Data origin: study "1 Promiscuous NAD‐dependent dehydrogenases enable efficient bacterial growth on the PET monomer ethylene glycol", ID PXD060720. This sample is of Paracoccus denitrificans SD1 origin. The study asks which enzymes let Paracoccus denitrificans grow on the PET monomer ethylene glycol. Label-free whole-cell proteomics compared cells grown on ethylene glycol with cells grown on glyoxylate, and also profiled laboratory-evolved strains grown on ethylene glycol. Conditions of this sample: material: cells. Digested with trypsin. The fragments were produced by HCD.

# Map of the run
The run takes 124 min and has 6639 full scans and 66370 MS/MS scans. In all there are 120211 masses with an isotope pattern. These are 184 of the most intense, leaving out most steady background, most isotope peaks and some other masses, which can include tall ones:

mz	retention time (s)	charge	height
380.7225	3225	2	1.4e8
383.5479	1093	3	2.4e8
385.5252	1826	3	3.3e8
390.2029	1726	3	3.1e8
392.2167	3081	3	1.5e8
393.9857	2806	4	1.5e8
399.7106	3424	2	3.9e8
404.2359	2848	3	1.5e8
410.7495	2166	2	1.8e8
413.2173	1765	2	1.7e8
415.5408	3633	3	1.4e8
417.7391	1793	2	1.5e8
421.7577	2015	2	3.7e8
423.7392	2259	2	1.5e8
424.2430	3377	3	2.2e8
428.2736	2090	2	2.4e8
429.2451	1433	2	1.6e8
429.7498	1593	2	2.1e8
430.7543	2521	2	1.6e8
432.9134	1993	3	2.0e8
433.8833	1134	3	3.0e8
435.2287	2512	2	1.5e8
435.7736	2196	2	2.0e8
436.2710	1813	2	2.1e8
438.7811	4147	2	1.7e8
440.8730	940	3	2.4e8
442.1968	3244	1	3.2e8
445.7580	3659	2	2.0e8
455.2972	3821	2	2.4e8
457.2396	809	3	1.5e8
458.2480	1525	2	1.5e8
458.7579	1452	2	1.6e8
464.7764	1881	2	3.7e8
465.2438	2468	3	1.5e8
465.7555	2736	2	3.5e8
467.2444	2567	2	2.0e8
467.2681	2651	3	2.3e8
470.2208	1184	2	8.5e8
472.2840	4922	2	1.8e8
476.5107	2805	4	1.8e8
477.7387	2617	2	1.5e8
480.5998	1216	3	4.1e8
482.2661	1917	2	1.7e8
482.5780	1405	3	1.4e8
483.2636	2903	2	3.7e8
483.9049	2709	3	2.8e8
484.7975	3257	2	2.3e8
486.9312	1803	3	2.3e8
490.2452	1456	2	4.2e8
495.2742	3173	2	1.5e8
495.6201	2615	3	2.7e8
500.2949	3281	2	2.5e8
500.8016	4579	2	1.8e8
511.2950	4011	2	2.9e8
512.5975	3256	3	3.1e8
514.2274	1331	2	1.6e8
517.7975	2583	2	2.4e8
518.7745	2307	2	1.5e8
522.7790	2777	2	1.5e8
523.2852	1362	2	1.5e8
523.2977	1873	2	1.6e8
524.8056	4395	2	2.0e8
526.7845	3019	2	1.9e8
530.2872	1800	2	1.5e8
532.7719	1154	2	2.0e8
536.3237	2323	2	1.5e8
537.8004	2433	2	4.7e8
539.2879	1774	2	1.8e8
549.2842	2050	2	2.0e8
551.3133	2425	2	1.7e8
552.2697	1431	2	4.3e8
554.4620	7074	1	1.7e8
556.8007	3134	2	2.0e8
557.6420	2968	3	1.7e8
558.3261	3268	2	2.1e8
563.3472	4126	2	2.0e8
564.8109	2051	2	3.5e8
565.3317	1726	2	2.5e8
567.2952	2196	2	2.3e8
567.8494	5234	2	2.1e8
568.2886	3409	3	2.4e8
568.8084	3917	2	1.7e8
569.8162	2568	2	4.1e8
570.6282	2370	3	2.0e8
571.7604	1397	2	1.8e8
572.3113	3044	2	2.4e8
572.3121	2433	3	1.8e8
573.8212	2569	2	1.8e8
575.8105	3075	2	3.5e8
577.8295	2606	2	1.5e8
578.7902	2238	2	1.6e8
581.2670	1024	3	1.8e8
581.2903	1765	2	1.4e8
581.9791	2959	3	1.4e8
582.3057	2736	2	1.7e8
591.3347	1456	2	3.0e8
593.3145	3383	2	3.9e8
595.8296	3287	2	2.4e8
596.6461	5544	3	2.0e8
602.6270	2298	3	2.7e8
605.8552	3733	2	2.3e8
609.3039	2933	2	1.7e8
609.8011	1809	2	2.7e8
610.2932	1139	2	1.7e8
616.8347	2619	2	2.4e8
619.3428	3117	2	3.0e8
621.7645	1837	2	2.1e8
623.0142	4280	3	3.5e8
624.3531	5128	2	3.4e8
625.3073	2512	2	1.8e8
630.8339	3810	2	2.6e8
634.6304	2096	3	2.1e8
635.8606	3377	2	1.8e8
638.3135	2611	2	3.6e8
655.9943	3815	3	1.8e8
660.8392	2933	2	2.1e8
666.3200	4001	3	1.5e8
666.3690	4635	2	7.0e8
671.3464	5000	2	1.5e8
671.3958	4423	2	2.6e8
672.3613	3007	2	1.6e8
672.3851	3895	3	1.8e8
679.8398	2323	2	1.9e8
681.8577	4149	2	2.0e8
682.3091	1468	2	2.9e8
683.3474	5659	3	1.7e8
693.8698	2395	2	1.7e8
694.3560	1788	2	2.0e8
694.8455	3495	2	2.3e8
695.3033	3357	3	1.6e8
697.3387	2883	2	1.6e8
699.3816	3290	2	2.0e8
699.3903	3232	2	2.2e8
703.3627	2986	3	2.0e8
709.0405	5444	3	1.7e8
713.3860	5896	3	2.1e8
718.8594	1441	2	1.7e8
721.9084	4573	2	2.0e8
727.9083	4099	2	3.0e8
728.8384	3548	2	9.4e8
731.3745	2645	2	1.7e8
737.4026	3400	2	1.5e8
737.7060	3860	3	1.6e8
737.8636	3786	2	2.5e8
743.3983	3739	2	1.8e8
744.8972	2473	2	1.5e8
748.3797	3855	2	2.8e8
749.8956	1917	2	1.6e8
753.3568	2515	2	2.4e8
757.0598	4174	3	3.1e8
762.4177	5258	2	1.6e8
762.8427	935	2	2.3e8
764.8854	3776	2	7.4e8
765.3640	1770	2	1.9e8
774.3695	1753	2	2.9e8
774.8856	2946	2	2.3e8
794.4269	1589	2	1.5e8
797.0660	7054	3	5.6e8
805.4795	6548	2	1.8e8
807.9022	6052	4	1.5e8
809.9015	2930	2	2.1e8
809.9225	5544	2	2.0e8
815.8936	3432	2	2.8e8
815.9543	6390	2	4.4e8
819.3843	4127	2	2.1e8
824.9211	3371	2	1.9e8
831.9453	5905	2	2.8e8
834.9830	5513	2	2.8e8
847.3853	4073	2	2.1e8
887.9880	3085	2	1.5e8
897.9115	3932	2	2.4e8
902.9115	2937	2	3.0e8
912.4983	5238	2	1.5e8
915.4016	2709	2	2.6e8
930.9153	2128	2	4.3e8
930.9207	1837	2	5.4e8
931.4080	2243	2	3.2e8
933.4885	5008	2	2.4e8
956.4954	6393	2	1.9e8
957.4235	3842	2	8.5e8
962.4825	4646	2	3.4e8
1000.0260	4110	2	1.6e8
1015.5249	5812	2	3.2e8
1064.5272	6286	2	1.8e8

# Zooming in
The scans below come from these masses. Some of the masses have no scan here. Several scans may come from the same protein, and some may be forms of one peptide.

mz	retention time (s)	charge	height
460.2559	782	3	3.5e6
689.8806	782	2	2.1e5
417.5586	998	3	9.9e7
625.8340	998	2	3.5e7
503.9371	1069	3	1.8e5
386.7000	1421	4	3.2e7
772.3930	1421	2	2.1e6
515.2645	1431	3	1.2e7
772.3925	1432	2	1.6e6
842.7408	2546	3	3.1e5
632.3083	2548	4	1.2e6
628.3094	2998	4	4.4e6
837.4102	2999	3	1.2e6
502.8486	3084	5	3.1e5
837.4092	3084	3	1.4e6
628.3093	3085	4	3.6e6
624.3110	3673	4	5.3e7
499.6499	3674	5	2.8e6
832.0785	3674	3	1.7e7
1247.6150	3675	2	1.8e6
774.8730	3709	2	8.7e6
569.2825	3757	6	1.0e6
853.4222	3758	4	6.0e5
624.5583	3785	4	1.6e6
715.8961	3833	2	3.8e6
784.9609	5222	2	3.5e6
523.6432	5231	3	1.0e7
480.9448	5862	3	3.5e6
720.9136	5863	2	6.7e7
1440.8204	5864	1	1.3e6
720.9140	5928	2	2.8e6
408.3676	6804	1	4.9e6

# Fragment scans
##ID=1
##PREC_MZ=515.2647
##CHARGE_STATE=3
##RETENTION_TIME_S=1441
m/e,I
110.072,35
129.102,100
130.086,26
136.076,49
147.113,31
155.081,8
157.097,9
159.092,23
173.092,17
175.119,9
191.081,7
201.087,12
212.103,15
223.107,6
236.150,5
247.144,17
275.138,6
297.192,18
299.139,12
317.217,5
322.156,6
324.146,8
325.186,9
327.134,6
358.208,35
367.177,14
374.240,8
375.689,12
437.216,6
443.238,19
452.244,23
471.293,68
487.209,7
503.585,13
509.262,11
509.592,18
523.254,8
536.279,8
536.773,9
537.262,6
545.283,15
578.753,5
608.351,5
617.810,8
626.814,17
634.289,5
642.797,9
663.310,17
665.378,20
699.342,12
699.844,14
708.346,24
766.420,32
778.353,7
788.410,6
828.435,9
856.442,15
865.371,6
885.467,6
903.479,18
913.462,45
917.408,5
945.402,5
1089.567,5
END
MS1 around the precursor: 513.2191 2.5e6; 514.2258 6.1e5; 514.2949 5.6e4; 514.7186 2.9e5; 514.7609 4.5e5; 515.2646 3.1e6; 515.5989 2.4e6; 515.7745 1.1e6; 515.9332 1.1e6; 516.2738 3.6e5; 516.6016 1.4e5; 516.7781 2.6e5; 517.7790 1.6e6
Suggested sequence: KYYWHTGHPGGIK (confident)
From: Large ribosomal subunit protein uL13 (rplM, A1B6A9)
Assigned peaks:
110.072	imm. H
129.102	y_1-H2O
130.086	y_1-NH3
136.076	imm. Y
147.113	y_1
155.081	int. PG
159.092	imm. W
212.103	int. PGG
236.150	y_5²⁺
275.138	b_2-NH3
299.139	int. YY-CO
317.217	y_3
324.146	int. WH
325.186	int. PGGI
327.134	int. YY
374.240	y_4
437.216	b_3-H2O
443.238	y_9-H2O²⁺
452.244	y_9²⁺
471.293	y_5
487.209	int. YWH
509.262	parent-H2O³⁺
509.592	parent-NH3³⁺
536.279	y_10-H2O²⁺
536.773	y_10-NH3²⁺
545.283	y_10²⁺
608.351	y_6
617.810	y_11-H2O²⁺
626.814	y_11²⁺
634.289	b_11-NH3²⁺
642.797	b_11²⁺
665.378	y_7
699.342	b_12²⁺
699.844	b_12²⁺+i
708.346	y_12²⁺
766.420	y_8
885.467	y_9-H2O
903.479	y_9
1089.567	y_10

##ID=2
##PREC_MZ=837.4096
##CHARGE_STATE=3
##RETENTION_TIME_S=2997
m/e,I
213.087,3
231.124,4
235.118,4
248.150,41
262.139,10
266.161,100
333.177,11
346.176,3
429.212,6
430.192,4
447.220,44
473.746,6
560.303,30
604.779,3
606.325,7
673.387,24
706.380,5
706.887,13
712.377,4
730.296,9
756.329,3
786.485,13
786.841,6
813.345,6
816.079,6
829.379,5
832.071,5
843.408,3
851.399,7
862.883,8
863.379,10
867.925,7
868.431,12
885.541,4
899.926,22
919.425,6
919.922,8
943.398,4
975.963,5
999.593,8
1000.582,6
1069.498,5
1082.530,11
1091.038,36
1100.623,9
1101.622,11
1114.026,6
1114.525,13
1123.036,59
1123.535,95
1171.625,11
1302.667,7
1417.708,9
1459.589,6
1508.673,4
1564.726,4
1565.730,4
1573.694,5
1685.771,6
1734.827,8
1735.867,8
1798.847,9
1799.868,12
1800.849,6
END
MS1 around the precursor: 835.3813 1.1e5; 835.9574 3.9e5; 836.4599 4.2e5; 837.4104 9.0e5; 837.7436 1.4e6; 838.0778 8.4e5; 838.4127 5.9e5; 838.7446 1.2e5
Suggested sequence: HKPTFTPHM[Oxidation]DMGDNVIIINADK (confident)
From: Large ribosomal subunit protein uL13 (rplM, A1B6A9)
Assigned peaks:
235.118	int. PH
248.150	b_2-H2O
262.139	y_2
266.161	b_2
333.177	y_3
346.176	int. PTF
429.212	y_4-H2O
430.192	y_4-NH3
447.220	y_4
473.746	b_8²⁺
560.303	y_5
604.779	b_10²⁺
673.387	y_6
712.377	b_6
756.329	b_13²⁺
813.345	b_14²⁺
816.079	parent-CH4SO³⁺
851.399	y_15²⁺
862.883	b_15²⁺
863.379	b_15²⁺+i
867.925	y_16-CH4SO²⁺
868.431	y_16-CH4SO²⁺+i
885.541	y_8
899.926	y_16²⁺
919.425	b_16²⁺
919.922	b_16²⁺+i
975.963	b_17²⁺
1091.038	y_20-CH4SO²⁺
1114.026	y_20-H2O²⁺
1114.525	y_20-NH3²⁺
1123.036	y_20²⁺
1123.535	y_20²⁺+i
1171.625	y_11
1302.667	y_12
1417.708	y_13
1564.726	y_14
1565.730	y_14+i
1798.847	y_16

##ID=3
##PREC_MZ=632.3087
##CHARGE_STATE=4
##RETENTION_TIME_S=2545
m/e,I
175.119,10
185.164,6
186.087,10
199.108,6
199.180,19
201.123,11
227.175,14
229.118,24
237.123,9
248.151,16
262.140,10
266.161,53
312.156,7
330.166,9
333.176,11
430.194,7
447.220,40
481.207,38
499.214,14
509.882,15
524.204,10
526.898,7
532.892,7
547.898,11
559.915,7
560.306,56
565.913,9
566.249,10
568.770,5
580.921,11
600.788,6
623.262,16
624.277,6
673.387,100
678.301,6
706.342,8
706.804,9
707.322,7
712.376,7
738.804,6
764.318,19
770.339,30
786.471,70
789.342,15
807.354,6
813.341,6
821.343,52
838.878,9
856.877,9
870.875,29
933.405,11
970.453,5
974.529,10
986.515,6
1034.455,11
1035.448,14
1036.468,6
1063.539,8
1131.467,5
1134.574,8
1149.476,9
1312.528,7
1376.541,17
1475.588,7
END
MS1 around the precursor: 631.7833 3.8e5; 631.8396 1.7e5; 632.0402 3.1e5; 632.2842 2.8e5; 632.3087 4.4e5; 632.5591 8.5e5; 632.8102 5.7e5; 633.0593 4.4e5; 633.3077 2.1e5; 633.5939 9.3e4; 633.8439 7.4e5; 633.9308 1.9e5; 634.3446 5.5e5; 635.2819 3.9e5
Relative to scan 2, the neutral mass is about 16.00 Da heavier. The peaks in common include that scan's b_2, b_6, y_2, y_3, y_4, y_5 and y_6. Moved by the same mass, divided by the ion's charge: scan 2's b_13²⁺ to 764.318, b_14²⁺ to 821.343, b_15²⁺ to 870.875.
Suggested sequence: HKPTFTPHM[Oxidation]DM[Oxidation]GDNVIIINADK (fairly confident); HKPTYTPHM[Oxidation]DMGDNVIIINADK (doubtful)
From: Large ribosomal subunit protein uL13 (rplM, A1B6A9)
Assigned peaks (first sequence):
186.087	int. NA
199.108	int. PT
199.180	int. II-CO
227.175	int. II
248.151	b_2-H2O
262.140	y_2
266.161	b_2
333.176	y_3
430.194	y_4-NH3
447.220	y_4
509.882	b_13³⁺
547.898	b_14³⁺
560.306	y_5
580.921	b_15³⁺
673.387	y_6
678.301	b_11²⁺
706.804	b_12²⁺
712.376	b_6
764.318	b_13²⁺
786.471	y_7
821.343	b_14²⁺
870.875	b_15²⁺

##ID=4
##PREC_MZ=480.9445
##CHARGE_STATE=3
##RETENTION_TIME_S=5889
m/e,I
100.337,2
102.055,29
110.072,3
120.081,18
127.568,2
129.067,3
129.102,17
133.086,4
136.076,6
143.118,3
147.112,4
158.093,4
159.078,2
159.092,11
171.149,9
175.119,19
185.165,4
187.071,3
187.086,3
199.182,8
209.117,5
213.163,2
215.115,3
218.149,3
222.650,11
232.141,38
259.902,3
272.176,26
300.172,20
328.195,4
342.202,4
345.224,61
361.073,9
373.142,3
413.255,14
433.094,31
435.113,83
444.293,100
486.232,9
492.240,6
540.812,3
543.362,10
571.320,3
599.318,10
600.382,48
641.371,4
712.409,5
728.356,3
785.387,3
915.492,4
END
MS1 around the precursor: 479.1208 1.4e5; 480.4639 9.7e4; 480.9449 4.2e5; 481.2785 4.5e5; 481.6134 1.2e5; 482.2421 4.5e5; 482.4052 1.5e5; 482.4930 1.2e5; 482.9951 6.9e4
Suggested sequence: WILIDAEGVVLGR (confident)
From: Large ribosomal subunit protein uL13 (rplM, A1B6A9)
Assigned peaks:
102.055	imm. E
158.093	y_1-NH3
159.078	int. DA-CO
159.092	imm. W
175.119	y_1
187.071	int. DA
215.115	y_2-NH3
222.650	y_4²⁺
232.141	y_2
272.176	a_2
300.172	b_2
328.195	y_3-NH3
342.202	int. LID
345.224	y_3
413.255	b_3
444.293	y_4
543.362	y_5
600.382	y_6
641.371	b_5
712.409	b_6
915.492	y_9

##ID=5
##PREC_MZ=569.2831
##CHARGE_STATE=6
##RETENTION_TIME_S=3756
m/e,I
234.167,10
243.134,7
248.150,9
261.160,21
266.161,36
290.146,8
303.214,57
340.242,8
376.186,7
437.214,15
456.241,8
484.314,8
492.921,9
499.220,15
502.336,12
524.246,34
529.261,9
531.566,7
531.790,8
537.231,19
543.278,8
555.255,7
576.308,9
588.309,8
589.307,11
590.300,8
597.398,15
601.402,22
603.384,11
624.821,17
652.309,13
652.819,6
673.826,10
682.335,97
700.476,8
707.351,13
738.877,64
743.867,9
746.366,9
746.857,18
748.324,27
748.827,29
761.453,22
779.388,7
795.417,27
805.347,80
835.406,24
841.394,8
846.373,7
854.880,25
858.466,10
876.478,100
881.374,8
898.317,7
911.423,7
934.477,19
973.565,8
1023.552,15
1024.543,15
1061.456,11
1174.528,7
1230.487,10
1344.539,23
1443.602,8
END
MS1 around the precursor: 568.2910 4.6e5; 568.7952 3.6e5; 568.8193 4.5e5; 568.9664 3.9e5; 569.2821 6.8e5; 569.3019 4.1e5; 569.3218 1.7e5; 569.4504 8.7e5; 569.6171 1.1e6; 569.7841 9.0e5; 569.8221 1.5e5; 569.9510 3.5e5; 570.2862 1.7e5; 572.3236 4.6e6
Suggested sequence: HKPTFTPHMDMGDNVIIIN[Deamidated]ADKVQMTGDKR (fairly confident)
From: Large ribosomal subunit protein uL13 (rplM, A1B6A9)
Assigned peaks:
248.150	b_2-H2O
266.161	b_2
303.214	y_2
492.921	y_13³⁺
499.220	b_13³⁺
531.790	y_9²⁺
537.231	b_14³⁺
576.308	y_5
589.307	y_10²⁺
624.821	y_11²⁺
673.826	y_12-NH3²⁺
682.335	y_12²⁺
707.351	y_6
738.877	y_13²⁺
748.324	b_13²⁺
748.827	b_13²⁺+i
795.417	y_14²⁺
805.347	b_14²⁺
835.406	y_7
846.373	b_15-NH3²⁺
854.880	b_15²⁺
911.423	b_16²⁺
934.477	y_8

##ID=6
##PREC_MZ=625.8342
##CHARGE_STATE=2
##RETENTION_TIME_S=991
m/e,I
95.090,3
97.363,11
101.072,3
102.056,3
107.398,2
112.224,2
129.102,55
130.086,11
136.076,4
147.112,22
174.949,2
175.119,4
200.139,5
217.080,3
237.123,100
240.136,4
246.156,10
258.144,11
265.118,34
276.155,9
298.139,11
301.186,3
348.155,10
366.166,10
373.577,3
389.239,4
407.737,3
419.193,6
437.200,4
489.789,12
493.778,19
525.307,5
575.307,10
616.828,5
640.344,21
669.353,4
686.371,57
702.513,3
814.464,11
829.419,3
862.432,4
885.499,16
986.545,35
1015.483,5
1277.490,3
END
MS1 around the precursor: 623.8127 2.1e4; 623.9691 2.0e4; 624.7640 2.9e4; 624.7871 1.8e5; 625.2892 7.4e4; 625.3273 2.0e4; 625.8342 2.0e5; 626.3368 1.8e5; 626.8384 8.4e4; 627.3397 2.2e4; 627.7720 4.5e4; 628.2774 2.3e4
Suggested sequence: TYTAKPAEIEK (confident)
From: Large ribosomal subunit protein uL13 (rplM, A1B6A9)
Assigned peaks:
102.056	imm. E
129.102	y_1-H2O
130.086	y_1-NH3
136.076	imm. Y
147.112	y_1
200.139	int. AK
237.123	a_2
258.144	y_2-H2O
265.118	b_2
276.155	y_2
298.139	int. PAE
301.186	int. TAK
348.155	b_3-H2O
366.166	b_3
389.239	y_3
407.737	y_7²⁺
419.193	b_4-H2O
437.200	b_4
493.778	y_9²⁺
575.307	y_10²⁺
616.828	parent-H2O²⁺
669.353	y_6-NH3
686.371	y_6
814.464	y_7
862.432	b_8
885.499	y_8
986.545	y_9

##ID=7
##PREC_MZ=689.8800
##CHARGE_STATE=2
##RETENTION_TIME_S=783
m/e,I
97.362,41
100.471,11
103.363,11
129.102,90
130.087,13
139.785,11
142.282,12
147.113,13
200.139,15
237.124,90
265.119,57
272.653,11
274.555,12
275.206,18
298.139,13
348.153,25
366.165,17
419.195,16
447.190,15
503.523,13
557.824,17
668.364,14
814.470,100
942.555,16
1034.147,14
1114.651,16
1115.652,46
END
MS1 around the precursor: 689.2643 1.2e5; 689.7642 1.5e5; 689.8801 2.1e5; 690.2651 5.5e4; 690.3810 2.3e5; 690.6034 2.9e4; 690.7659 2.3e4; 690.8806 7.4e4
Compared with scan 6, this peptide measures about 128.09 Da heavier. Recurring here: that scan's b_2, b_3 and y_1. Moved by the same mass, divided by the ion's charge: that scan's y_6 to 814.470 (y_7 here), y_7 to 942.555 (y_8 here), y_9 to 1114.651 (y_10 here), y_9²⁺ to 557.824 (y_10²⁺ here).
Suggested sequence: TYTAKPAEIEKK (confident)
From: Large ribosomal subunit protein uL13 (rplM, A1B6A9)
Assigned peaks:
129.102	y_1-H2O
130.087	y_1-NH3
147.113	y_1
200.139	int. AK
237.124	a_2
265.119	b_2
275.206	y_2
298.139	int. PAE
348.153	b_3-H2O
366.165	b_3
419.195	b_4-H2O
557.824	y_10²⁺
668.364	int. PAEIEK
814.470	y_7
942.555	y_8
1114.651	y_10

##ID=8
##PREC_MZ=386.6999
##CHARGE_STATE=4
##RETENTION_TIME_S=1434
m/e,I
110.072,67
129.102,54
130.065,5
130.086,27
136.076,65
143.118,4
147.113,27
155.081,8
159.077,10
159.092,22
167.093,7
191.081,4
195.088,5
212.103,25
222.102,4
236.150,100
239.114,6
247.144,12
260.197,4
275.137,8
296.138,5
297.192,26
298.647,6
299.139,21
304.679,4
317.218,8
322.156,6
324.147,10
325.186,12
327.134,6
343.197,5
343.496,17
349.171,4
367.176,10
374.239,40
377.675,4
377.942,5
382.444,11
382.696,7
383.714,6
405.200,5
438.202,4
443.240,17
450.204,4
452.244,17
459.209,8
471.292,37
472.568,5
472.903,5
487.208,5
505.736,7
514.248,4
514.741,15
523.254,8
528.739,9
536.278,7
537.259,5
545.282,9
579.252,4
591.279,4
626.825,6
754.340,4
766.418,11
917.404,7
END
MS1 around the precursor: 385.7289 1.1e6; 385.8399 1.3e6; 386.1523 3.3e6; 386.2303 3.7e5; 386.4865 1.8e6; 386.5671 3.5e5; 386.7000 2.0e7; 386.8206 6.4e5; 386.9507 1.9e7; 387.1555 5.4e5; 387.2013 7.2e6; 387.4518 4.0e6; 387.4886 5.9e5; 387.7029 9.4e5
The same neutral mass as scan 1, in a different charge state and at about the same time. Shared peaks include that scan's y_1, y_3, y_4, y_5, y_5²⁺, y_8, y_9²⁺ and y_10²⁺.
Suggested sequence: KYYWHTGHPGGIK (confident)
From: Large ribosomal subunit protein uL13 (rplM, A1B6A9)
Assigned peaks:
110.072	imm. H
129.102	y_1-H2O
130.086	y_1-NH3
136.076	imm. Y
147.113	y_1
155.081	int. PG
159.077	int. TG
159.092	imm. W
167.093	int. GH-CO
195.088	int. GH
212.103	int. PGG
236.150	y_5²⁺
239.114	int. HT
260.197	y_2
275.137	b_2-NH3
296.138	int. HTG
299.139	int. YY-CO
304.679	y_6²⁺
317.218	y_3
324.147	int. WH
325.186	int. PGGI
327.134	int. YY
374.239	y_4
382.444	parent-NH3⁴⁺
382.696	parent-NH3⁴⁺+i
383.714	y_8²⁺
438.202	b_3-NH3
443.240	y_9-H2O²⁺
452.244	y_9²⁺
471.292	y_5
472.568	y_12³⁺
472.903	y_12³⁺+i
487.208	int. YWH
528.739	b_8-NH3²⁺
536.278	y_10-H2O²⁺
545.282	y_10²⁺
766.418	y_8

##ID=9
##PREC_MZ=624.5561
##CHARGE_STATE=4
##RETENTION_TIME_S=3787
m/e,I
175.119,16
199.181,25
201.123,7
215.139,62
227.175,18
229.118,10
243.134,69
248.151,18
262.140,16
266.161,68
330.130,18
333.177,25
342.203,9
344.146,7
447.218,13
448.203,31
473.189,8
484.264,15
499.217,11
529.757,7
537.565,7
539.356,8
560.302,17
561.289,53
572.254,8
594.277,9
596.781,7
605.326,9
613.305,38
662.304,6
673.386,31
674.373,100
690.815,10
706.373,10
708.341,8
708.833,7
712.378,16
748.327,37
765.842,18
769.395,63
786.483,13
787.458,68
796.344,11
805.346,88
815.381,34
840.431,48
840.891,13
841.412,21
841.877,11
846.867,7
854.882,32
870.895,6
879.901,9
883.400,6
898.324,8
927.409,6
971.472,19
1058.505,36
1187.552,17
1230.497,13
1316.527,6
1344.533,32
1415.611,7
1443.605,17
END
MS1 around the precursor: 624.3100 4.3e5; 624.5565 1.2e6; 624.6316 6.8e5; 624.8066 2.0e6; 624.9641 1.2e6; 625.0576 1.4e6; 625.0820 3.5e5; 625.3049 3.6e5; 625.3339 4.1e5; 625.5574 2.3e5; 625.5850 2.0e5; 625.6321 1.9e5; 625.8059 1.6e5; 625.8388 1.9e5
Relative to scan 5, this peptide measures about 915.46 Da lighter. The peaks in common include scan 5's b_2, b_13²⁺, b_13³⁺, b_14²⁺ and b_15²⁺.
Suggested sequence: HKPTFTPHMDMGDNVIIIN[Deamidated]ADK (fairly confident)
From: Large ribosomal subunit protein uL13 (rplM, A1B6A9)
Assigned peaks:
199.181	int. II-CO
201.123	int. IN[Deamidated]-CO
227.175	int. II
229.118	int. IN[Deamidated]
248.151	b_2-H2O
262.140	y_2
266.161	b_2
333.177	y_3
342.203	int. IIN[Deamidated]
448.203	y_4
499.217	b_13³⁺
561.289	y_5
596.781	b_10²⁺
662.304	b_11²⁺
674.373	y_6
690.815	b_12²⁺
712.378	b_6
748.327	b_13²⁺
787.458	y_7
796.344	b_14-H2O²⁺
805.346	b_14²⁺
854.882	b_15²⁺

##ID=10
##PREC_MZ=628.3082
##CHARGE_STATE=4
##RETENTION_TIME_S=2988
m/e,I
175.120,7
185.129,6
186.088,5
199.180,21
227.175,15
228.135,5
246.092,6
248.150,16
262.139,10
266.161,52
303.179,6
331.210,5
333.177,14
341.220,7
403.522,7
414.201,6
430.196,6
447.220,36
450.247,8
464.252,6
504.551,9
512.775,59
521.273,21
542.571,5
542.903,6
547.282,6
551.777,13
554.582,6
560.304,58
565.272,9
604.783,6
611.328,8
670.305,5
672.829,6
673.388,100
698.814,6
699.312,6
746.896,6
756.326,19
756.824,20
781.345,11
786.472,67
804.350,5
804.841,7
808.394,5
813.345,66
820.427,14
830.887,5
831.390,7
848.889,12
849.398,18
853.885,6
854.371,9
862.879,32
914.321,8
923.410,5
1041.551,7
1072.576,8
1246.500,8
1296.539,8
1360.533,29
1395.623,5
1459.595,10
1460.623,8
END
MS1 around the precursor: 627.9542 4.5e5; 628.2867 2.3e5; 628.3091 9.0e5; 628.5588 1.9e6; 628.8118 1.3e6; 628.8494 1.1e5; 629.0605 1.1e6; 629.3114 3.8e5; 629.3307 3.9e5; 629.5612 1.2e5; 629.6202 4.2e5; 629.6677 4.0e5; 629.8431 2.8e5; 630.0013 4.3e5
The same neutral mass as scan 2, in a different charge state and at about the same time. Shared peaks include scan 2's b_13²⁺, b_14²⁺, b_15²⁺, y_2, y_3, y_4, y_5 and y_6.
Suggested sequence: HKPTFTPHM[Oxidation]DMGDNVIIINADK (leaning); HKPTYTPHMDMGDNVIIINADK (doubtful); HKPTFTPHMDM[Oxidation]GDNVIIINADK (doubtful)
From: Large ribosomal subunit protein uL13 (rplM, A1B6A9)
Assigned peaks (first sequence):
186.088	int. NA
199.180	int. II-CO
227.175	int. II
228.135	int. IN
248.150	b_2-H2O
262.139	y_2
266.161	b_2
333.177	y_3
341.220	int. IIN
403.522	b_10³⁺
414.201	int. INAD
430.196	y_4-NH3
447.220	y_4
504.551	b_13³⁺
542.571	b_14³⁺
542.903	b_14³⁺+i
560.304	y_5
604.783	b_10²⁺
611.328	b_5
670.305	b_11²⁺
673.388	y_6
698.814	b_12²⁺
699.312	b_12²⁺+i
756.326	b_13²⁺
756.824	b_13²⁺+i
786.472	y_7
813.345	b_14²⁺
854.371	b_15-NH3²⁺
862.879	b_15²⁺

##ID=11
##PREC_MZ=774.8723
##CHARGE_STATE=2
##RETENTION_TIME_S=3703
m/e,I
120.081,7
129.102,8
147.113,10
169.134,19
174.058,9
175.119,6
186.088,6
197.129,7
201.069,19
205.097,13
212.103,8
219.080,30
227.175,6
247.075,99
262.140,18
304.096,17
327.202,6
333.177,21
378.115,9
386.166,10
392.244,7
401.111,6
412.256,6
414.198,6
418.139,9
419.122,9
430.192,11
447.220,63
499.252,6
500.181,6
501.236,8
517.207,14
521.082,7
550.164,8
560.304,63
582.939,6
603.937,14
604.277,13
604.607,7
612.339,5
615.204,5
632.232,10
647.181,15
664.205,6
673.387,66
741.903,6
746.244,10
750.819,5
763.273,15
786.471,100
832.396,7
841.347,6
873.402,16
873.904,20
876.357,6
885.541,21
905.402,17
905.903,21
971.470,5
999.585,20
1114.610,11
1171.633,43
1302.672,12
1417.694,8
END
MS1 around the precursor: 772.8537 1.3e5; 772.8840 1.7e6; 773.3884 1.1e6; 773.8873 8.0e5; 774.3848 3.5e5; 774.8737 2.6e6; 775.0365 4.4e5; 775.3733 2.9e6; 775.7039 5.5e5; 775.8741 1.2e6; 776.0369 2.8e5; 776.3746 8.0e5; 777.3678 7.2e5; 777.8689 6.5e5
Compared with scan 2, the neutral mass is about 961.48 Da lighter. Shared peaks include that scan's y_3, y_4, y_5, y_6, y_8, y_11, y_12 and y_13.
Suggested sequence: MDMGDNVIIINADK (confident)
From: Large ribosomal subunit protein uL13 (rplM, A1B6A9)
Assigned peaks:
129.102	y_1-H2O
147.113	y_1
186.088	int. NA
219.080	a_2
227.175	int. II
247.075	b_2
262.140	y_2
304.096	int. DMG
327.202	int. NVI
333.177	y_3
378.115	b_3
386.166	int. GDNV
412.256	int. IINA
414.198	int. INAD
418.139	int. MGDN
419.122	int. DMGD
430.192	y_4-NH3
447.220	y_4
550.164	b_5
560.304	y_5
647.181	b_6-NH3
664.205	b_6
673.387	y_6
746.244	b_7-NH3
763.273	b_7
786.471	y_7
876.357	b_8
885.541	y_8
999.585	y_9
1114.610	y_10
1171.633	y_11
1302.672	y_12
1417.694	y_13

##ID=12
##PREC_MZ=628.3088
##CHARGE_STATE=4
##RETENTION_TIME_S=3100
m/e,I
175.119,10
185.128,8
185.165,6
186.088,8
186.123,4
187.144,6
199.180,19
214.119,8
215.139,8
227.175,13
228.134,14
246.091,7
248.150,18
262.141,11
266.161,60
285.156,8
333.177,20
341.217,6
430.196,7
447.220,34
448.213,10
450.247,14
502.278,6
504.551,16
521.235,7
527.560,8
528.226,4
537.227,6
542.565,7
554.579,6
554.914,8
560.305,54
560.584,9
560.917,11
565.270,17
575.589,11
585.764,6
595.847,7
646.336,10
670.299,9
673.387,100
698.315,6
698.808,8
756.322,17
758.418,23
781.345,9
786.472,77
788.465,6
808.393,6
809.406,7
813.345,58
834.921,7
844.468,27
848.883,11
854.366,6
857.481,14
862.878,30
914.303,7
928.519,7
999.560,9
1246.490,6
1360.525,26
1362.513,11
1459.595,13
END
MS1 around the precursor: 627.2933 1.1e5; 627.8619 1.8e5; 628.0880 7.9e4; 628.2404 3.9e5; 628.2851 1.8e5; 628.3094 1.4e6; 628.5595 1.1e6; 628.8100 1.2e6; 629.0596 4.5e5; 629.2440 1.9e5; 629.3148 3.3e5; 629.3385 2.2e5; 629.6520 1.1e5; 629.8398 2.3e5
Suggested sequence: HKPTYTPHMDMGDNVIIINADK (doubtful); HKPTFTPHM[Oxidation]DMGDNVIIINADK (doubtful); HKPTFTPHMDM[Oxidation]GDNVIIINADK (doubtful)
Assigned peaks (first sequence):
186.088	int. NA
186.123	int. NV-CO
199.180	int. II-CO
214.119	int. NV
227.175	int. II
228.134	int. IN
248.150	b_2-H2O
262.141	y_2
266.161	b_2
333.177	y_3
341.217	int. IIN
430.196	y_4-NH3
447.220	y_4
504.551	b_13³⁺
542.565	b_14³⁺
560.305	y_5
575.589	b_15³⁺
670.299	b_11²⁺
673.387	y_6
698.808	b_12²⁺
756.322	b_13²⁺
786.472	y_7
808.393	b_7-NH3
813.345	b_14²⁺
854.366	b_15-NH3²⁺
862.878	b_15²⁺

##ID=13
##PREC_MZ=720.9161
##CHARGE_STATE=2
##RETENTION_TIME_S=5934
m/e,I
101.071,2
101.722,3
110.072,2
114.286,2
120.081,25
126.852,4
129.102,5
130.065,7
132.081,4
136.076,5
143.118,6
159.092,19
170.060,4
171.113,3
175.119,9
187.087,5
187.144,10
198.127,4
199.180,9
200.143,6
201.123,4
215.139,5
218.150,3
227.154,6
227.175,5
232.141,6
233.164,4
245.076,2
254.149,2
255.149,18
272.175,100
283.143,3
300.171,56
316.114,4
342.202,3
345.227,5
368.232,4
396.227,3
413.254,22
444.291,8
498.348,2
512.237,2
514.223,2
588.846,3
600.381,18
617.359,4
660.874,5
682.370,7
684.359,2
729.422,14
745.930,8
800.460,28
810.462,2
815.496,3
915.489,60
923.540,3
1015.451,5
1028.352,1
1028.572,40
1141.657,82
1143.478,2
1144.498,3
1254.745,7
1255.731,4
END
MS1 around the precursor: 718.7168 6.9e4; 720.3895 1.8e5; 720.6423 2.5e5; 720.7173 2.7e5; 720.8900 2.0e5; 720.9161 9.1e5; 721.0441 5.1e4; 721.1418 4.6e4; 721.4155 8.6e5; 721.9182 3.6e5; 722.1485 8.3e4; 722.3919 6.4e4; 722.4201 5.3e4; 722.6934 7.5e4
Same neutral mass as scan 4, at another charge. Recurring here: that scan's b_2, b_3, y_1, y_2, y_3, y_4, y_6 and y_9.
Suggested sequence: WILIDAEGVVLGR (confident)
From: Large ribosomal subunit protein uL13 (rplM, A1B6A9)
Assigned peaks:
143.118	int. LG-CO
159.092	imm. W
171.113	int. LG
175.119	y_1
199.180	int. IL-CO
227.175	int. IL
232.141	y_2
272.175	a_2
300.171	b_2
316.114	int. DAE
342.202	int. LID
345.227	y_3
413.254	b_3
444.291	y_4
600.381	y_6
729.422	y_7
800.460	y_8
915.489	y_9
1028.572	y_10
1141.657	y_11
1254.745	y_12

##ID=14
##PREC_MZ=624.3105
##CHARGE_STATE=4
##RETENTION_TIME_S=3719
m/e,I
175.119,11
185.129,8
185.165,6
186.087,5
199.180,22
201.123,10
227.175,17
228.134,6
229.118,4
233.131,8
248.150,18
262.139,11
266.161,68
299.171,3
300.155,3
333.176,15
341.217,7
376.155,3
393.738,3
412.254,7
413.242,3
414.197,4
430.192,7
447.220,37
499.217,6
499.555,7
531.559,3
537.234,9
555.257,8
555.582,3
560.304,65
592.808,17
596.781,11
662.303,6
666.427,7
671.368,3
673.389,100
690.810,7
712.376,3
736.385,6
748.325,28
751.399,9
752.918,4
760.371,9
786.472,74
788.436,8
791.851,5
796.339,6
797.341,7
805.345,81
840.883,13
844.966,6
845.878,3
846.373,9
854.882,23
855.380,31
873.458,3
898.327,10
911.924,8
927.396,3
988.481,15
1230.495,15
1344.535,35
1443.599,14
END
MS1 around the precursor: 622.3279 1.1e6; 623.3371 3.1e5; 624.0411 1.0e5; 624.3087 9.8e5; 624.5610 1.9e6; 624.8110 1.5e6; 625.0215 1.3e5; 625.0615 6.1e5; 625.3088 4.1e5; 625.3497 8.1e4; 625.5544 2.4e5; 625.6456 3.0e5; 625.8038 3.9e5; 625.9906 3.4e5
Compared with scan 9, the neutral mass is about 0.98 Da lighter. The peaks in common include that scan's b_11²⁺, b_12²⁺, b_13²⁺, b_13³⁺, b_14²⁺, b_15²⁺, y_2 and y_3. Moved by the same mass: that scan's y_4 to 447.220, y_5 to 560.304, y_6 to 673.389, y_7 to 786.472.
Suggested sequence: HKPTFTPHMDMGDNVIIINADK (confident)
From: Large ribosomal subunit protein uL13 (rplM, A1B6A9)
Assigned peaks:
186.087	int. NA
199.180	int. II-CO
227.175	int. II
228.134	int. IN
248.150	b_2-H2O
262.139	y_2
266.161	b_2
299.171	int. INA
333.176	y_3
341.217	int. IIN
393.738	y_7²⁺
412.254	int. IINA
414.197	int. INAD
430.192	y_4-NH3
447.220	y_4
499.217	b_13³⁺
499.555	b_13³⁺+i
537.234	b_14³⁺
560.304	y_5
596.781	b_10²⁺
662.303	b_11²⁺
673.389	y_6
690.810	b_12²⁺
712.376	b_6
748.325	b_13²⁺
786.472	y_7
796.339	b_14-H2O²⁺
805.345	b_14²⁺
845.878	b_15-H2O²⁺
846.373	b_15-NH3²⁺
854.882	b_15²⁺
855.380	b_15²⁺+i

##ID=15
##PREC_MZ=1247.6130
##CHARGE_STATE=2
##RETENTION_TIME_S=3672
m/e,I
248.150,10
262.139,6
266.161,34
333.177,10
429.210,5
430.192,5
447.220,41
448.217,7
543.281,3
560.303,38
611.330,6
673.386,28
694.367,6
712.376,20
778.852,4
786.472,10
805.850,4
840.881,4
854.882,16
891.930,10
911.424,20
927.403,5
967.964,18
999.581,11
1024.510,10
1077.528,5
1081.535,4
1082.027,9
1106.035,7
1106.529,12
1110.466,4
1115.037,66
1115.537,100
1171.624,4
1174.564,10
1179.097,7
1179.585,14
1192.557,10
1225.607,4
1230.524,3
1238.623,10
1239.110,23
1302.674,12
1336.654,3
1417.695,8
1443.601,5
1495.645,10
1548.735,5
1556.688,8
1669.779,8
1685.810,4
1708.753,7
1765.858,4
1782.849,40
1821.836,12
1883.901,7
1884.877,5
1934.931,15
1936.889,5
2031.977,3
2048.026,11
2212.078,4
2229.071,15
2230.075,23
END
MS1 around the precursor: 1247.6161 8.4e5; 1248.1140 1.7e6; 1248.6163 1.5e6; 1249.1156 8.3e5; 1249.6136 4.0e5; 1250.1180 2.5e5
Same neutral mass as scan 14, at another charge. Recurring here: that scan's b_6, b_15²⁺, y_2, y_3, y_4, y_5, y_6 and y_7.
Suggested sequence: HKPTFTPHMDMGDNVIIINADK (confident)
From: Large ribosomal subunit protein uL13 (rplM, A1B6A9)
Assigned peaks:
248.150	b_2-H2O
262.139	y_2
266.161	b_2
333.177	y_3
429.210	y_4-H2O
430.192	y_4-NH3
447.220	y_4
543.281	y_5-NH3
560.303	y_5
611.330	b_5
673.386	y_6
694.367	b_6-H2O
712.376	b_6
786.472	y_7
854.882	b_15²⁺
891.930	y_16²⁺
911.424	b_16²⁺
967.964	b_17²⁺
999.581	y_9
1024.510	b_18²⁺
1077.528	b_9
1081.535	b_19²⁺
1106.035	y_20-H2O²⁺
1106.529	y_20-NH3²⁺
1115.037	y_20²⁺
1115.537	y_20²⁺+i
1171.624	y_11
1174.564	b_21²⁺
1179.097	y_21²⁺
1192.557	b_10
1239.110	parent-NH3²⁺
1302.674	y_12
1417.695	y_13
1495.645	b_13
1548.735	y_14
1685.810	y_15
1708.753	b_15
1782.849	y_16
1821.836	b_16
1883.901	y_17
1934.931	b_17
2048.026	b_18
2229.071	y_20
2230.075	y_20+i

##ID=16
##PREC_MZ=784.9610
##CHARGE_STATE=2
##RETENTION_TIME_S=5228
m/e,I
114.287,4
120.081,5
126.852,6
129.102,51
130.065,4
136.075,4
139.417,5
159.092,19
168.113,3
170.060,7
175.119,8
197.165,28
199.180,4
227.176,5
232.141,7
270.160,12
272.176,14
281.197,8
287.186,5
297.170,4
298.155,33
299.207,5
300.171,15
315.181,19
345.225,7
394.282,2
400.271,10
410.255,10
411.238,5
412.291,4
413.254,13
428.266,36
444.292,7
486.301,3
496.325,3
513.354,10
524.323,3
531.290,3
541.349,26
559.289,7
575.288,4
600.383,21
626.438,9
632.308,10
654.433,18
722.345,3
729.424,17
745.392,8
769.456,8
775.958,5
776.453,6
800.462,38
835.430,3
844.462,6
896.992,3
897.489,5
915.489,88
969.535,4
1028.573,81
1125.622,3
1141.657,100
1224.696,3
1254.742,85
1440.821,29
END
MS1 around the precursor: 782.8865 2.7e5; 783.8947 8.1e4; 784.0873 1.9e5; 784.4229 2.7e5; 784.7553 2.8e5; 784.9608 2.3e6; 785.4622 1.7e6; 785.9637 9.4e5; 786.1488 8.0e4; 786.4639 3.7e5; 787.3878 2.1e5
Relative to scan 13, this peptide measures about 128.09 Da heavier. Recurring here: scan 13's y_4, y_6, y_7, y_8, y_9, y_10, y_11 and y_12. Moved by the same mass: scan 13's b_2 to 428.266 (b_3 here), b_3 to 541.349 (b_4 here).
Suggested sequence: KWILIDAEGVVLGR (confident)
From: Large ribosomal subunit protein uL13 (rplM, A1B6A9)
Assigned peaks:
159.092	imm. W
175.119	y_1
199.180	int. IL-CO
227.176	int. IL
232.141	y_2
272.176	int. WI-CO
287.186	a_2
297.170	b_2-H2O
298.155	b_2-NH3
300.171	int. WI
315.181	b_2
345.225	y_3
400.271	a_3
410.255	b_3-H2O
411.238	b_3-NH3
413.254	int. WIL
428.266	b_3
444.292	y_4
513.354	a_4
524.323	b_4-NH3
541.349	b_4
600.383	y_6
626.438	a_5
654.433	b_5
729.424	y_7
769.456	b_6
775.958	parent-H2O²⁺
776.453	parent-NH3²⁺
800.462	y_8
915.489	y_9
969.535	b_8
1028.573	y_10
1125.622	b_10
1141.657	y_11
1224.696	b_11
1254.742	y_12
1440.821	y_13
Looks chimeric with: AGAPYVPPGEGGLNLLVIGGSQGAR (3+), giving b_6 559.289, y_6 575.288, y_7 632.308, y_8 745.392, y_9 844.462

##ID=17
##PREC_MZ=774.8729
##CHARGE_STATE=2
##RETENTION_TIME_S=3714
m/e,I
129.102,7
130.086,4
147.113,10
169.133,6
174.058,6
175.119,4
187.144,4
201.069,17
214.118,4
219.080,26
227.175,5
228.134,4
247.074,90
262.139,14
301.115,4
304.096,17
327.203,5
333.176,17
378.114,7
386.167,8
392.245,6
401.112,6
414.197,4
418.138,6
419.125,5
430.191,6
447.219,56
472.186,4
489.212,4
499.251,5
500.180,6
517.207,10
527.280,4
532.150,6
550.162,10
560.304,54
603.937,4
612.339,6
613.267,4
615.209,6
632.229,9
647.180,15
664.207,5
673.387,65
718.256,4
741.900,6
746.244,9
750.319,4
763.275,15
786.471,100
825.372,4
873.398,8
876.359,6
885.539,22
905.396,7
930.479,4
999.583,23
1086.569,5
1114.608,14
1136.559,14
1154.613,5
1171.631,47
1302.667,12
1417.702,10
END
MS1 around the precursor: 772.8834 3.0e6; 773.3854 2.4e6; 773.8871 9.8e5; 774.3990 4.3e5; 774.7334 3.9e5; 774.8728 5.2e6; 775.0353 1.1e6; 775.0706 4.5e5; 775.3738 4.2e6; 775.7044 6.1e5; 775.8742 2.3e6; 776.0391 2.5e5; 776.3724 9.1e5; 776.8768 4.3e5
The same precursor as scan 11 and at about the same time. The peaks in common include that scan's y_6, y_7, y_8, y_9, y_10, y_11, y_12 and y_13.
Suggested sequence: MDMGDNVIIINADK (confident)
From: Large ribosomal subunit protein uL13 (rplM, A1B6A9)
Assigned peaks:
129.102	y_1-H2O
130.086	y_1-NH3
147.113	y_1
214.118	int. NV
219.080	a_2
227.175	int. II
228.134	int. IN
247.074	b_2
262.139	y_2
301.115	int. NAD
304.096	int. DMG
327.203	int. NVI
333.176	y_3
378.114	b_3
386.167	int. GDNV
414.197	int. INAD
418.138	int. MGDN
419.125	int. DMGD
430.191	y_4-NH3
447.219	y_4
532.150	b_5-H2O
550.162	b_5
560.304	y_5
647.180	b_6-NH3
664.207	b_6
673.387	y_6
746.244	b_7-NH3
763.275	b_7
786.471	y_7
876.359	b_8
885.539	y_8
999.583	y_9
1114.608	y_10
1154.613	y_11-NH3
1171.631	y_11
1302.667	y_12
1417.702	y_13

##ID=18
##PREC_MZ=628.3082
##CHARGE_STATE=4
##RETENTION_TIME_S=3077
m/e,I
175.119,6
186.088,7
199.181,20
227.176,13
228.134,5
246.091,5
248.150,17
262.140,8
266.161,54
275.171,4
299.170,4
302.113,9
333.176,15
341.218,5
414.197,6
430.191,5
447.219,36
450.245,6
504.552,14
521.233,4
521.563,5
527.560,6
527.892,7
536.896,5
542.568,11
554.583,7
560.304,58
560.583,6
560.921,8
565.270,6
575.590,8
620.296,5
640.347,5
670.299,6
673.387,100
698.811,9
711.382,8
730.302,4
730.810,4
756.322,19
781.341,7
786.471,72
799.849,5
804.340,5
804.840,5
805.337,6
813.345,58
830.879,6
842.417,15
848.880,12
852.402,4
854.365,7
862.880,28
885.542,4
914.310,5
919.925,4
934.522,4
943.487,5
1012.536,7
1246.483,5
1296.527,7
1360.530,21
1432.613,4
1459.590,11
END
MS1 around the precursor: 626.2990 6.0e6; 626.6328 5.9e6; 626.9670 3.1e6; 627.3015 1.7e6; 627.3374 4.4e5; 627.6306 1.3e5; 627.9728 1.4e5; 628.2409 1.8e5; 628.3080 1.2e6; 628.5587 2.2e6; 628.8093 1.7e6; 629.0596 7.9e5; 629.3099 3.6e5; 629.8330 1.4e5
Suggested sequence: HKPTYTPHMDMGDNVIIINADK (doubtful); HKPTFTPHM[Oxidation]DMGDNVIIINADK (doubtful); HKPTFTPHMDM[Oxidation]GDNVIIINADK (doubtful)
Assigned peaks (first sequence):
186.088	int. NA
199.181	int. II-CO
227.176	int. II
228.134	int. IN
248.150	b_2-H2O
262.140	y_2
266.161	b_2
299.170	int. INA
333.176	y_3
341.218	int. IIN
414.197	int. INAD
430.191	y_4-NH3
447.219	y_4
504.552	b_13³⁺
542.568	b_14³⁺
560.304	y_5
575.590	b_15³⁺
670.299	b_11²⁺
673.387	y_6
698.811	b_12²⁺
756.322	b_13²⁺
786.471	y_7
804.340	b_14-H2O²⁺
804.840	b_14-H2O²⁺+i
805.337	b_14-H2O²⁺+2i
813.345	b_14²⁺
854.365	b_15-NH3²⁺
862.880	b_15²⁺
885.542	y_8

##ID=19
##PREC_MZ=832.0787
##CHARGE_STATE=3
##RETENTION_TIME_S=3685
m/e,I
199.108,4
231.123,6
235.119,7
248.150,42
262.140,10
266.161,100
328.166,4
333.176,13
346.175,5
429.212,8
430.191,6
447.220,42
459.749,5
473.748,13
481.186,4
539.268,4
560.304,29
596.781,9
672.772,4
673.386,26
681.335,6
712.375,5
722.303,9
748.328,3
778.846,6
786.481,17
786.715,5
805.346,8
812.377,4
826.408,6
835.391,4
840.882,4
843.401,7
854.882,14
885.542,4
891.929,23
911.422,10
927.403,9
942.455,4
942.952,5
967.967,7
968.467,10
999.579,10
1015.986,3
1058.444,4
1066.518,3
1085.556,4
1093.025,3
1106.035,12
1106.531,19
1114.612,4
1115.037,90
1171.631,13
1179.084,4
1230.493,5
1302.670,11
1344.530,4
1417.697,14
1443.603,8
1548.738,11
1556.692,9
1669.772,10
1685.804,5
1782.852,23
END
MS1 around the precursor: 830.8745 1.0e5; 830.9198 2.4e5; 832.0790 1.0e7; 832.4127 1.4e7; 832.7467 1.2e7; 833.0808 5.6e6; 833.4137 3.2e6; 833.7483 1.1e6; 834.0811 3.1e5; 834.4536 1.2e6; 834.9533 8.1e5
Same neutral mass as scan 14, at another charge. The peaks in common include scan 14's b_13²⁺, b_14²⁺, b_15²⁺, y_2, y_3, y_4, y_5 and y_6.
Suggested sequence: HKPTFTPHMDMGDNVIIINADK (confident)
From: Large ribosomal subunit protein uL13 (rplM, A1B6A9)
Assigned peaks:
199.108	int. PT
235.119	int. PH
248.150	b_2-H2O
262.140	y_2
266.161	b_2
328.166	int. PTF-H2O
333.176	y_3
346.175	int. PTF
429.212	y_4-H2O
430.191	y_4-NH3
447.220	y_4
473.748	b_8²⁺
481.186	int. PHMD
539.268	b_9²⁺
560.304	y_5
596.781	b_10²⁺
673.386	y_6
681.335	int. PTFTPH
712.375	b_6
748.328	b_13²⁺
805.346	b_14²⁺
826.408	parent-NH3³⁺
843.401	y_15²⁺
854.882	b_15²⁺
885.542	y_8
891.929	y_16²⁺
911.422	b_16²⁺
942.455	y_17²⁺
942.952	y_17²⁺+i
967.967	b_17²⁺
968.467	b_17²⁺+i
999.579	y_9
1015.986	y_18²⁺
1066.518	y_19²⁺
1106.035	y_20-H2O²⁺
1106.531	y_20-NH3²⁺
1114.612	y_10
1115.037	y_20²⁺
1171.631	y_11
1179.084	y_21²⁺
1302.670	y_12
1417.697	y_13
1548.738	y_14
1685.804	y_15
1782.852	y_16

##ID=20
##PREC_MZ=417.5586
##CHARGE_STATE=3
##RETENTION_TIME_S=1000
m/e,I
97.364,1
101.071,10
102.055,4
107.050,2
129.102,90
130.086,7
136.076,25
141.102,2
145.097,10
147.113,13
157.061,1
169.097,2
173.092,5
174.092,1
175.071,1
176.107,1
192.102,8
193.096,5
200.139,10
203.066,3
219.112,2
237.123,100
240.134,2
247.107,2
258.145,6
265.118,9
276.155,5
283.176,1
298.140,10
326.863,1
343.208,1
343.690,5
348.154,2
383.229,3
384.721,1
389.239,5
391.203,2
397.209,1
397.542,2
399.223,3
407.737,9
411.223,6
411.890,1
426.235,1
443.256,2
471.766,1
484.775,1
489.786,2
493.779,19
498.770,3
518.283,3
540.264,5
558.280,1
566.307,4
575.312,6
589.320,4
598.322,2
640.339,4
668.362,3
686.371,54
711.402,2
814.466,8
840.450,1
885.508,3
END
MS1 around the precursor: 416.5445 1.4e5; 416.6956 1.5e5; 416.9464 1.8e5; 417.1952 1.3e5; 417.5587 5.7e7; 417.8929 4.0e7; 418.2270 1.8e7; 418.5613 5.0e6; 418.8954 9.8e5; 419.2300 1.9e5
The same neutral mass as scan 6, in a different charge state and at about the same time. Recurring here: that scan's y_2, y_3, y_6, y_7, y_7²⁺, y_8, y_9²⁺ and y_10²⁺.
Suggested sequence: TYTAKPAEIEK (confident)
From: Large ribosomal subunit protein uL13 (rplM, A1B6A9)
Assigned peaks:
102.055	imm. E
129.102	y_1-H2O
130.086	y_1-NH3
136.076	imm. Y
141.102	int. PA-CO
145.097	int. TA-CO
147.113	y_1
169.097	int. PA
173.092	int. TA
200.139	int. AK
237.123	a_2
247.107	b_2-H2O
258.145	y_2-H2O
265.118	b_2
276.155	y_2
298.140	int. PAE
343.690	y_6²⁺
348.154	b_3-H2O
389.239	y_3
399.223	y_7-NH3²⁺
407.737	y_7²⁺
411.223	int. PAEI
426.235	int. KPAE
443.256	y_8²⁺
484.775	y_9-H2O²⁺
493.779	y_9²⁺
518.283	y_4
540.264	int. PAEIE
566.307	y_10-H2O²⁺
575.312	y_10²⁺
589.320	y_5
668.362	y_6-H2O
686.371	y_6
814.466	y_7
885.508	y_8

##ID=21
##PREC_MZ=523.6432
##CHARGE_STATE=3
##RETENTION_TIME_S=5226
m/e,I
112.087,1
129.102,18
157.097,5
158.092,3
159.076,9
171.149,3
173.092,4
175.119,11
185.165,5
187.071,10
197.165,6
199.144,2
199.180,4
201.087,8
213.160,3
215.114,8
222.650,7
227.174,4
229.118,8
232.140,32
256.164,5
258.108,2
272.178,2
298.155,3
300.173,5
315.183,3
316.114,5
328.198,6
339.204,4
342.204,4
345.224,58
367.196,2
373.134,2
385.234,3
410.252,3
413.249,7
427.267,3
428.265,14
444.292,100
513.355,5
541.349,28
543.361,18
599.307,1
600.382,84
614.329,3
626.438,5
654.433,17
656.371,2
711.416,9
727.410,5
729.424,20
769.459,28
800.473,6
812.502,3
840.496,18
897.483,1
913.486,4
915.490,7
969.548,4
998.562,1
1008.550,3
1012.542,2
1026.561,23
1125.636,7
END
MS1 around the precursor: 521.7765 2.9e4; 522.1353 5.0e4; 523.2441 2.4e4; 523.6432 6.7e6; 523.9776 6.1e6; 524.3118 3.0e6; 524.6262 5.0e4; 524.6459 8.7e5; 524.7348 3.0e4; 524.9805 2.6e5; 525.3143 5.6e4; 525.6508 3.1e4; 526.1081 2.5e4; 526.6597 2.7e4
Same neutral mass as scan 16, at another charge and at about the same time. Shared peaks include that scan's b_10, y_1, y_2, y_3, y_4, y_6, y_7 and y_9.
Suggested sequence: KWILIDAEGVVLGR (confident)
From: Large ribosomal subunit protein uL13 (rplM, A1B6A9)
Assigned peaks:
112.087	imm. R-NH3
129.102	int. GV-CO
157.097	int. GV
158.092	b_2²⁺
159.076	int. DA-CO
171.149	int. VV-CO
173.092	int. AE-CO
175.119	y_1
185.165	int. VL-CO
187.071	int. DA
199.144	int. VV
199.180	int. IL-CO
201.087	int. AE
213.160	int. VL
215.114	y_2-NH3
222.650	y_4²⁺
227.174	int. IL
229.118	int. ID
232.140	y_2
256.164	int. GVV
258.108	int. AEG
298.155	b_2-NH3
315.183	b_2
316.114	int. DAE
328.198	y_3-NH3
342.204	int. LID
345.224	y_3
373.134	int. DAEG
385.234	b_6²⁺
410.252	b_3-H2O
427.267	y_4-NH3
428.265	b_3
444.292	y_4
513.355	a_4
541.349	b_4
543.361	y_5
600.382	y_6
626.438	a_5
654.433	b_5
711.416	y_7-H2O
729.424	y_7
769.459	b_6
812.502	a_7
840.496	b_7
897.483	y_9-H2O
915.490	y_9
969.548	b_8
998.562	a_9
1008.550	b_9-H2O
1026.561	b_9
1125.636	b_10

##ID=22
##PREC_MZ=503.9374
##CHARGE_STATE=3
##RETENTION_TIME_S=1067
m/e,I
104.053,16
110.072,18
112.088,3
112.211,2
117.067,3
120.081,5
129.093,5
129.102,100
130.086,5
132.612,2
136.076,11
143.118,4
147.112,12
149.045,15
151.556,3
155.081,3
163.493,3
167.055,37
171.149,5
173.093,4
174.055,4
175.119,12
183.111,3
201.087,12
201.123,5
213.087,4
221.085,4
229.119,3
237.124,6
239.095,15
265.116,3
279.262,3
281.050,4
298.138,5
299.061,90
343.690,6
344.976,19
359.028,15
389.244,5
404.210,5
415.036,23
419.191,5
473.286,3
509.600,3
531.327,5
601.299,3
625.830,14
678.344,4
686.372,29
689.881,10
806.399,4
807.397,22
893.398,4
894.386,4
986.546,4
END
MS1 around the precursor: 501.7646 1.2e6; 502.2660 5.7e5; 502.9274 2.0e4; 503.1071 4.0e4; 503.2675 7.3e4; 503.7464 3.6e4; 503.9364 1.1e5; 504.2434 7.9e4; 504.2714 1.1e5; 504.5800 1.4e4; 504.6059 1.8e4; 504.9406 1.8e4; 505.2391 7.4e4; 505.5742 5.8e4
Compared with scan 20, this peptide measures about 259.14 Da heavier. Recurring here: that scan's y_1, y_3, y_6 and y_6²⁺.
Suggested sequence: MKTYTAKPAEIEK (fairly confident)
From: Large ribosomal subunit protein uL13 (rplM, A1B6A9)
Assigned peaks:
104.053	imm. M
129.102	y_1-H2O
130.086	y_1-NH3
136.076	imm. Y
147.112	y_1
298.138	int. PAE
343.690	y_6²⁺
389.244	y_3
404.210	b_7-NH3²⁺
625.830	y_11²⁺
686.372	y_6
689.881	y_12²⁺
807.397	b_7-NH3
986.546	y_9

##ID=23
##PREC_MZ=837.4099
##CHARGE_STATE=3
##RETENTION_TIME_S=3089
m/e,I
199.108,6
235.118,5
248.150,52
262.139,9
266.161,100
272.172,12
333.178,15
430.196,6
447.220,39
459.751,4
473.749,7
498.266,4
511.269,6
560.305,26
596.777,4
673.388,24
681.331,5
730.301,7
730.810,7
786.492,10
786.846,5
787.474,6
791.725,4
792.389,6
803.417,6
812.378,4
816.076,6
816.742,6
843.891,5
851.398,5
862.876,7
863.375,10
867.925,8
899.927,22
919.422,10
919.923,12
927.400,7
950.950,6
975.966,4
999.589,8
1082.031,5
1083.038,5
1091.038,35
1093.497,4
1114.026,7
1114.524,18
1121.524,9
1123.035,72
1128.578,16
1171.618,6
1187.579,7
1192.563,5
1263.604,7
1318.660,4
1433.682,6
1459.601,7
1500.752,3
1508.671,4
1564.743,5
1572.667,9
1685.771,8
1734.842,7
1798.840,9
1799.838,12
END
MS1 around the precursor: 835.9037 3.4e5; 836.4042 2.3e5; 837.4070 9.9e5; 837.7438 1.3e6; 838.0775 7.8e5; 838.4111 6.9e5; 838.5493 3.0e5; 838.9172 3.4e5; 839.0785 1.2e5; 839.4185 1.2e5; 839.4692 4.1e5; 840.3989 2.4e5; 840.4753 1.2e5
Same precursor as scan 2, but 2 min later. A modification may sit on another residue here, which would move the fragments between the two sites. Recurring here: that scan's y_5, y_6, y_11, y_14, y_15²⁺, y_16, y_16²⁺ and y_20²⁺.
Suggested sequence: HKPTFTPHMDM[Oxidation]GDNVIIINADK (confident)
From: Large ribosomal subunit protein uL13 (rplM, A1B6A9)
Assigned peaks:
199.108	int. PT
235.118	int. PH
248.150	b_2-H2O
262.139	y_2
266.161	b_2
333.178	y_3
430.196	y_4-NH3
447.220	y_4
473.749	b_8²⁺
560.305	y_5
596.777	b_10²⁺
673.388	y_6
681.331	int. PTFTPH
791.725	y_21³⁺
816.076	parent-CH4SO³⁺
851.398	y_15²⁺
862.876	b_15²⁺
863.375	b_15²⁺+i
867.925	y_16-CH4SO²⁺
899.927	y_16²⁺
919.422	b_16²⁺
919.923	b_16²⁺+i
975.966	b_17²⁺
999.589	y_9
1091.038	y_20-CH4SO²⁺
1114.026	y_20-H2O²⁺
1114.524	y_20-NH3²⁺
1123.035	y_20²⁺
1171.618	y_11
1192.563	b_10
1318.660	y_12
1433.682	y_13
1564.743	y_14
1734.842	y_16-CH4SO
1798.840	y_16
1799.838	y_16+i

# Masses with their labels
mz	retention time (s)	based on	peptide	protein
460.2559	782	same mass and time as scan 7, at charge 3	TYTAKPAEIEKK	rplM
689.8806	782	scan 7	TYTAKPAEIEKK	rplM
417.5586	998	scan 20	TYTAKPAEIEK	rplM
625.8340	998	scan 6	TYTAKPAEIEK	rplM
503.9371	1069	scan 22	MKTYTAKPAEIEK	rplM
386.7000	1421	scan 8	KYYWHTGHPGGIK	rplM
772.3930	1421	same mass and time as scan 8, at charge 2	KYYWHTGHPGGIK	rplM
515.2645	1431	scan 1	KYYWHTGHPGGIK	rplM
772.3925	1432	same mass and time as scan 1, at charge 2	KYYWHTGHPGGIK	rplM
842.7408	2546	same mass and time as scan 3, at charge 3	HKPTFTPHM[Oxidation]DM[Oxidation]GDNVIIINADK	rplM
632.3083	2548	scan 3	HKPTFTPHM[Oxidation]DM[Oxidation]GDNVIIINADK	rplM
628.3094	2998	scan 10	HKPTFTPHM[Oxidation]DMGDNVIIINADK (modification uncertain)	rplM
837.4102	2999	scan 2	HKPTFTPHM[Oxidation]DMGDNVIIINADK	rplM
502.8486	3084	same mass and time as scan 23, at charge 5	HKPTFTPHMDM[Oxidation]GDNVIIINADK	rplM
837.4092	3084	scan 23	HKPTFTPHMDM[Oxidation]GDNVIIINADK	rplM
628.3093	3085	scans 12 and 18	HKPTYTPHMDMGDNVIIINADK (only a guess)	-
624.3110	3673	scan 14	HKPTFTPHMDMGDNVIIINADK	rplM
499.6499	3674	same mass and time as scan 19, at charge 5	HKPTFTPHMDMGDNVIIINADK	rplM
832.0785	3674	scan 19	HKPTFTPHMDMGDNVIIINADK	rplM
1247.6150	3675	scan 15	HKPTFTPHMDMGDNVIIINADK	rplM
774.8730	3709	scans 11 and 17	MDMGDNVIIINADK	rplM
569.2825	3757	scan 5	HKPTFTPHMDMGDNVIIIN[Deamidated]ADKVQMTGDKR	rplM
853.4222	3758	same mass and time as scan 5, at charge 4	HKPTFTPHMDMGDNVIIIN[Deamidated]ADKVQMTGDKR	rplM
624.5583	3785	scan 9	HKPTFTPHMDMGDNVIIIN[Deamidated]ADK	rplM
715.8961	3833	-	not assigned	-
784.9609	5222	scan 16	KWILIDAEGVVLGR	rplM
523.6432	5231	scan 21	KWILIDAEGVVLGR	rplM
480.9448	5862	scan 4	WILIDAEGVVLGR	rplM
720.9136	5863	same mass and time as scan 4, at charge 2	WILIDAEGVVLGR	rplM
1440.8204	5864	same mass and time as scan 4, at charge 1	WILIDAEGVVLGR	rplM
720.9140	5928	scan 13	WILIDAEGVVLGR	rplM
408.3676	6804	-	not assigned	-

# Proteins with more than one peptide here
- Scans 1, 2, 3, 4, 5, 6, 7, 8, 9, 10, 11, 13, 14, 15, 16, 17, 19, 20, 21, 22 and 23: 9 peptides of Large ribosomal subunit protein uL13 (rplM, A1B6A9). These scans cover residues 1-27, 40-69 and 73-85 of its 154 residues.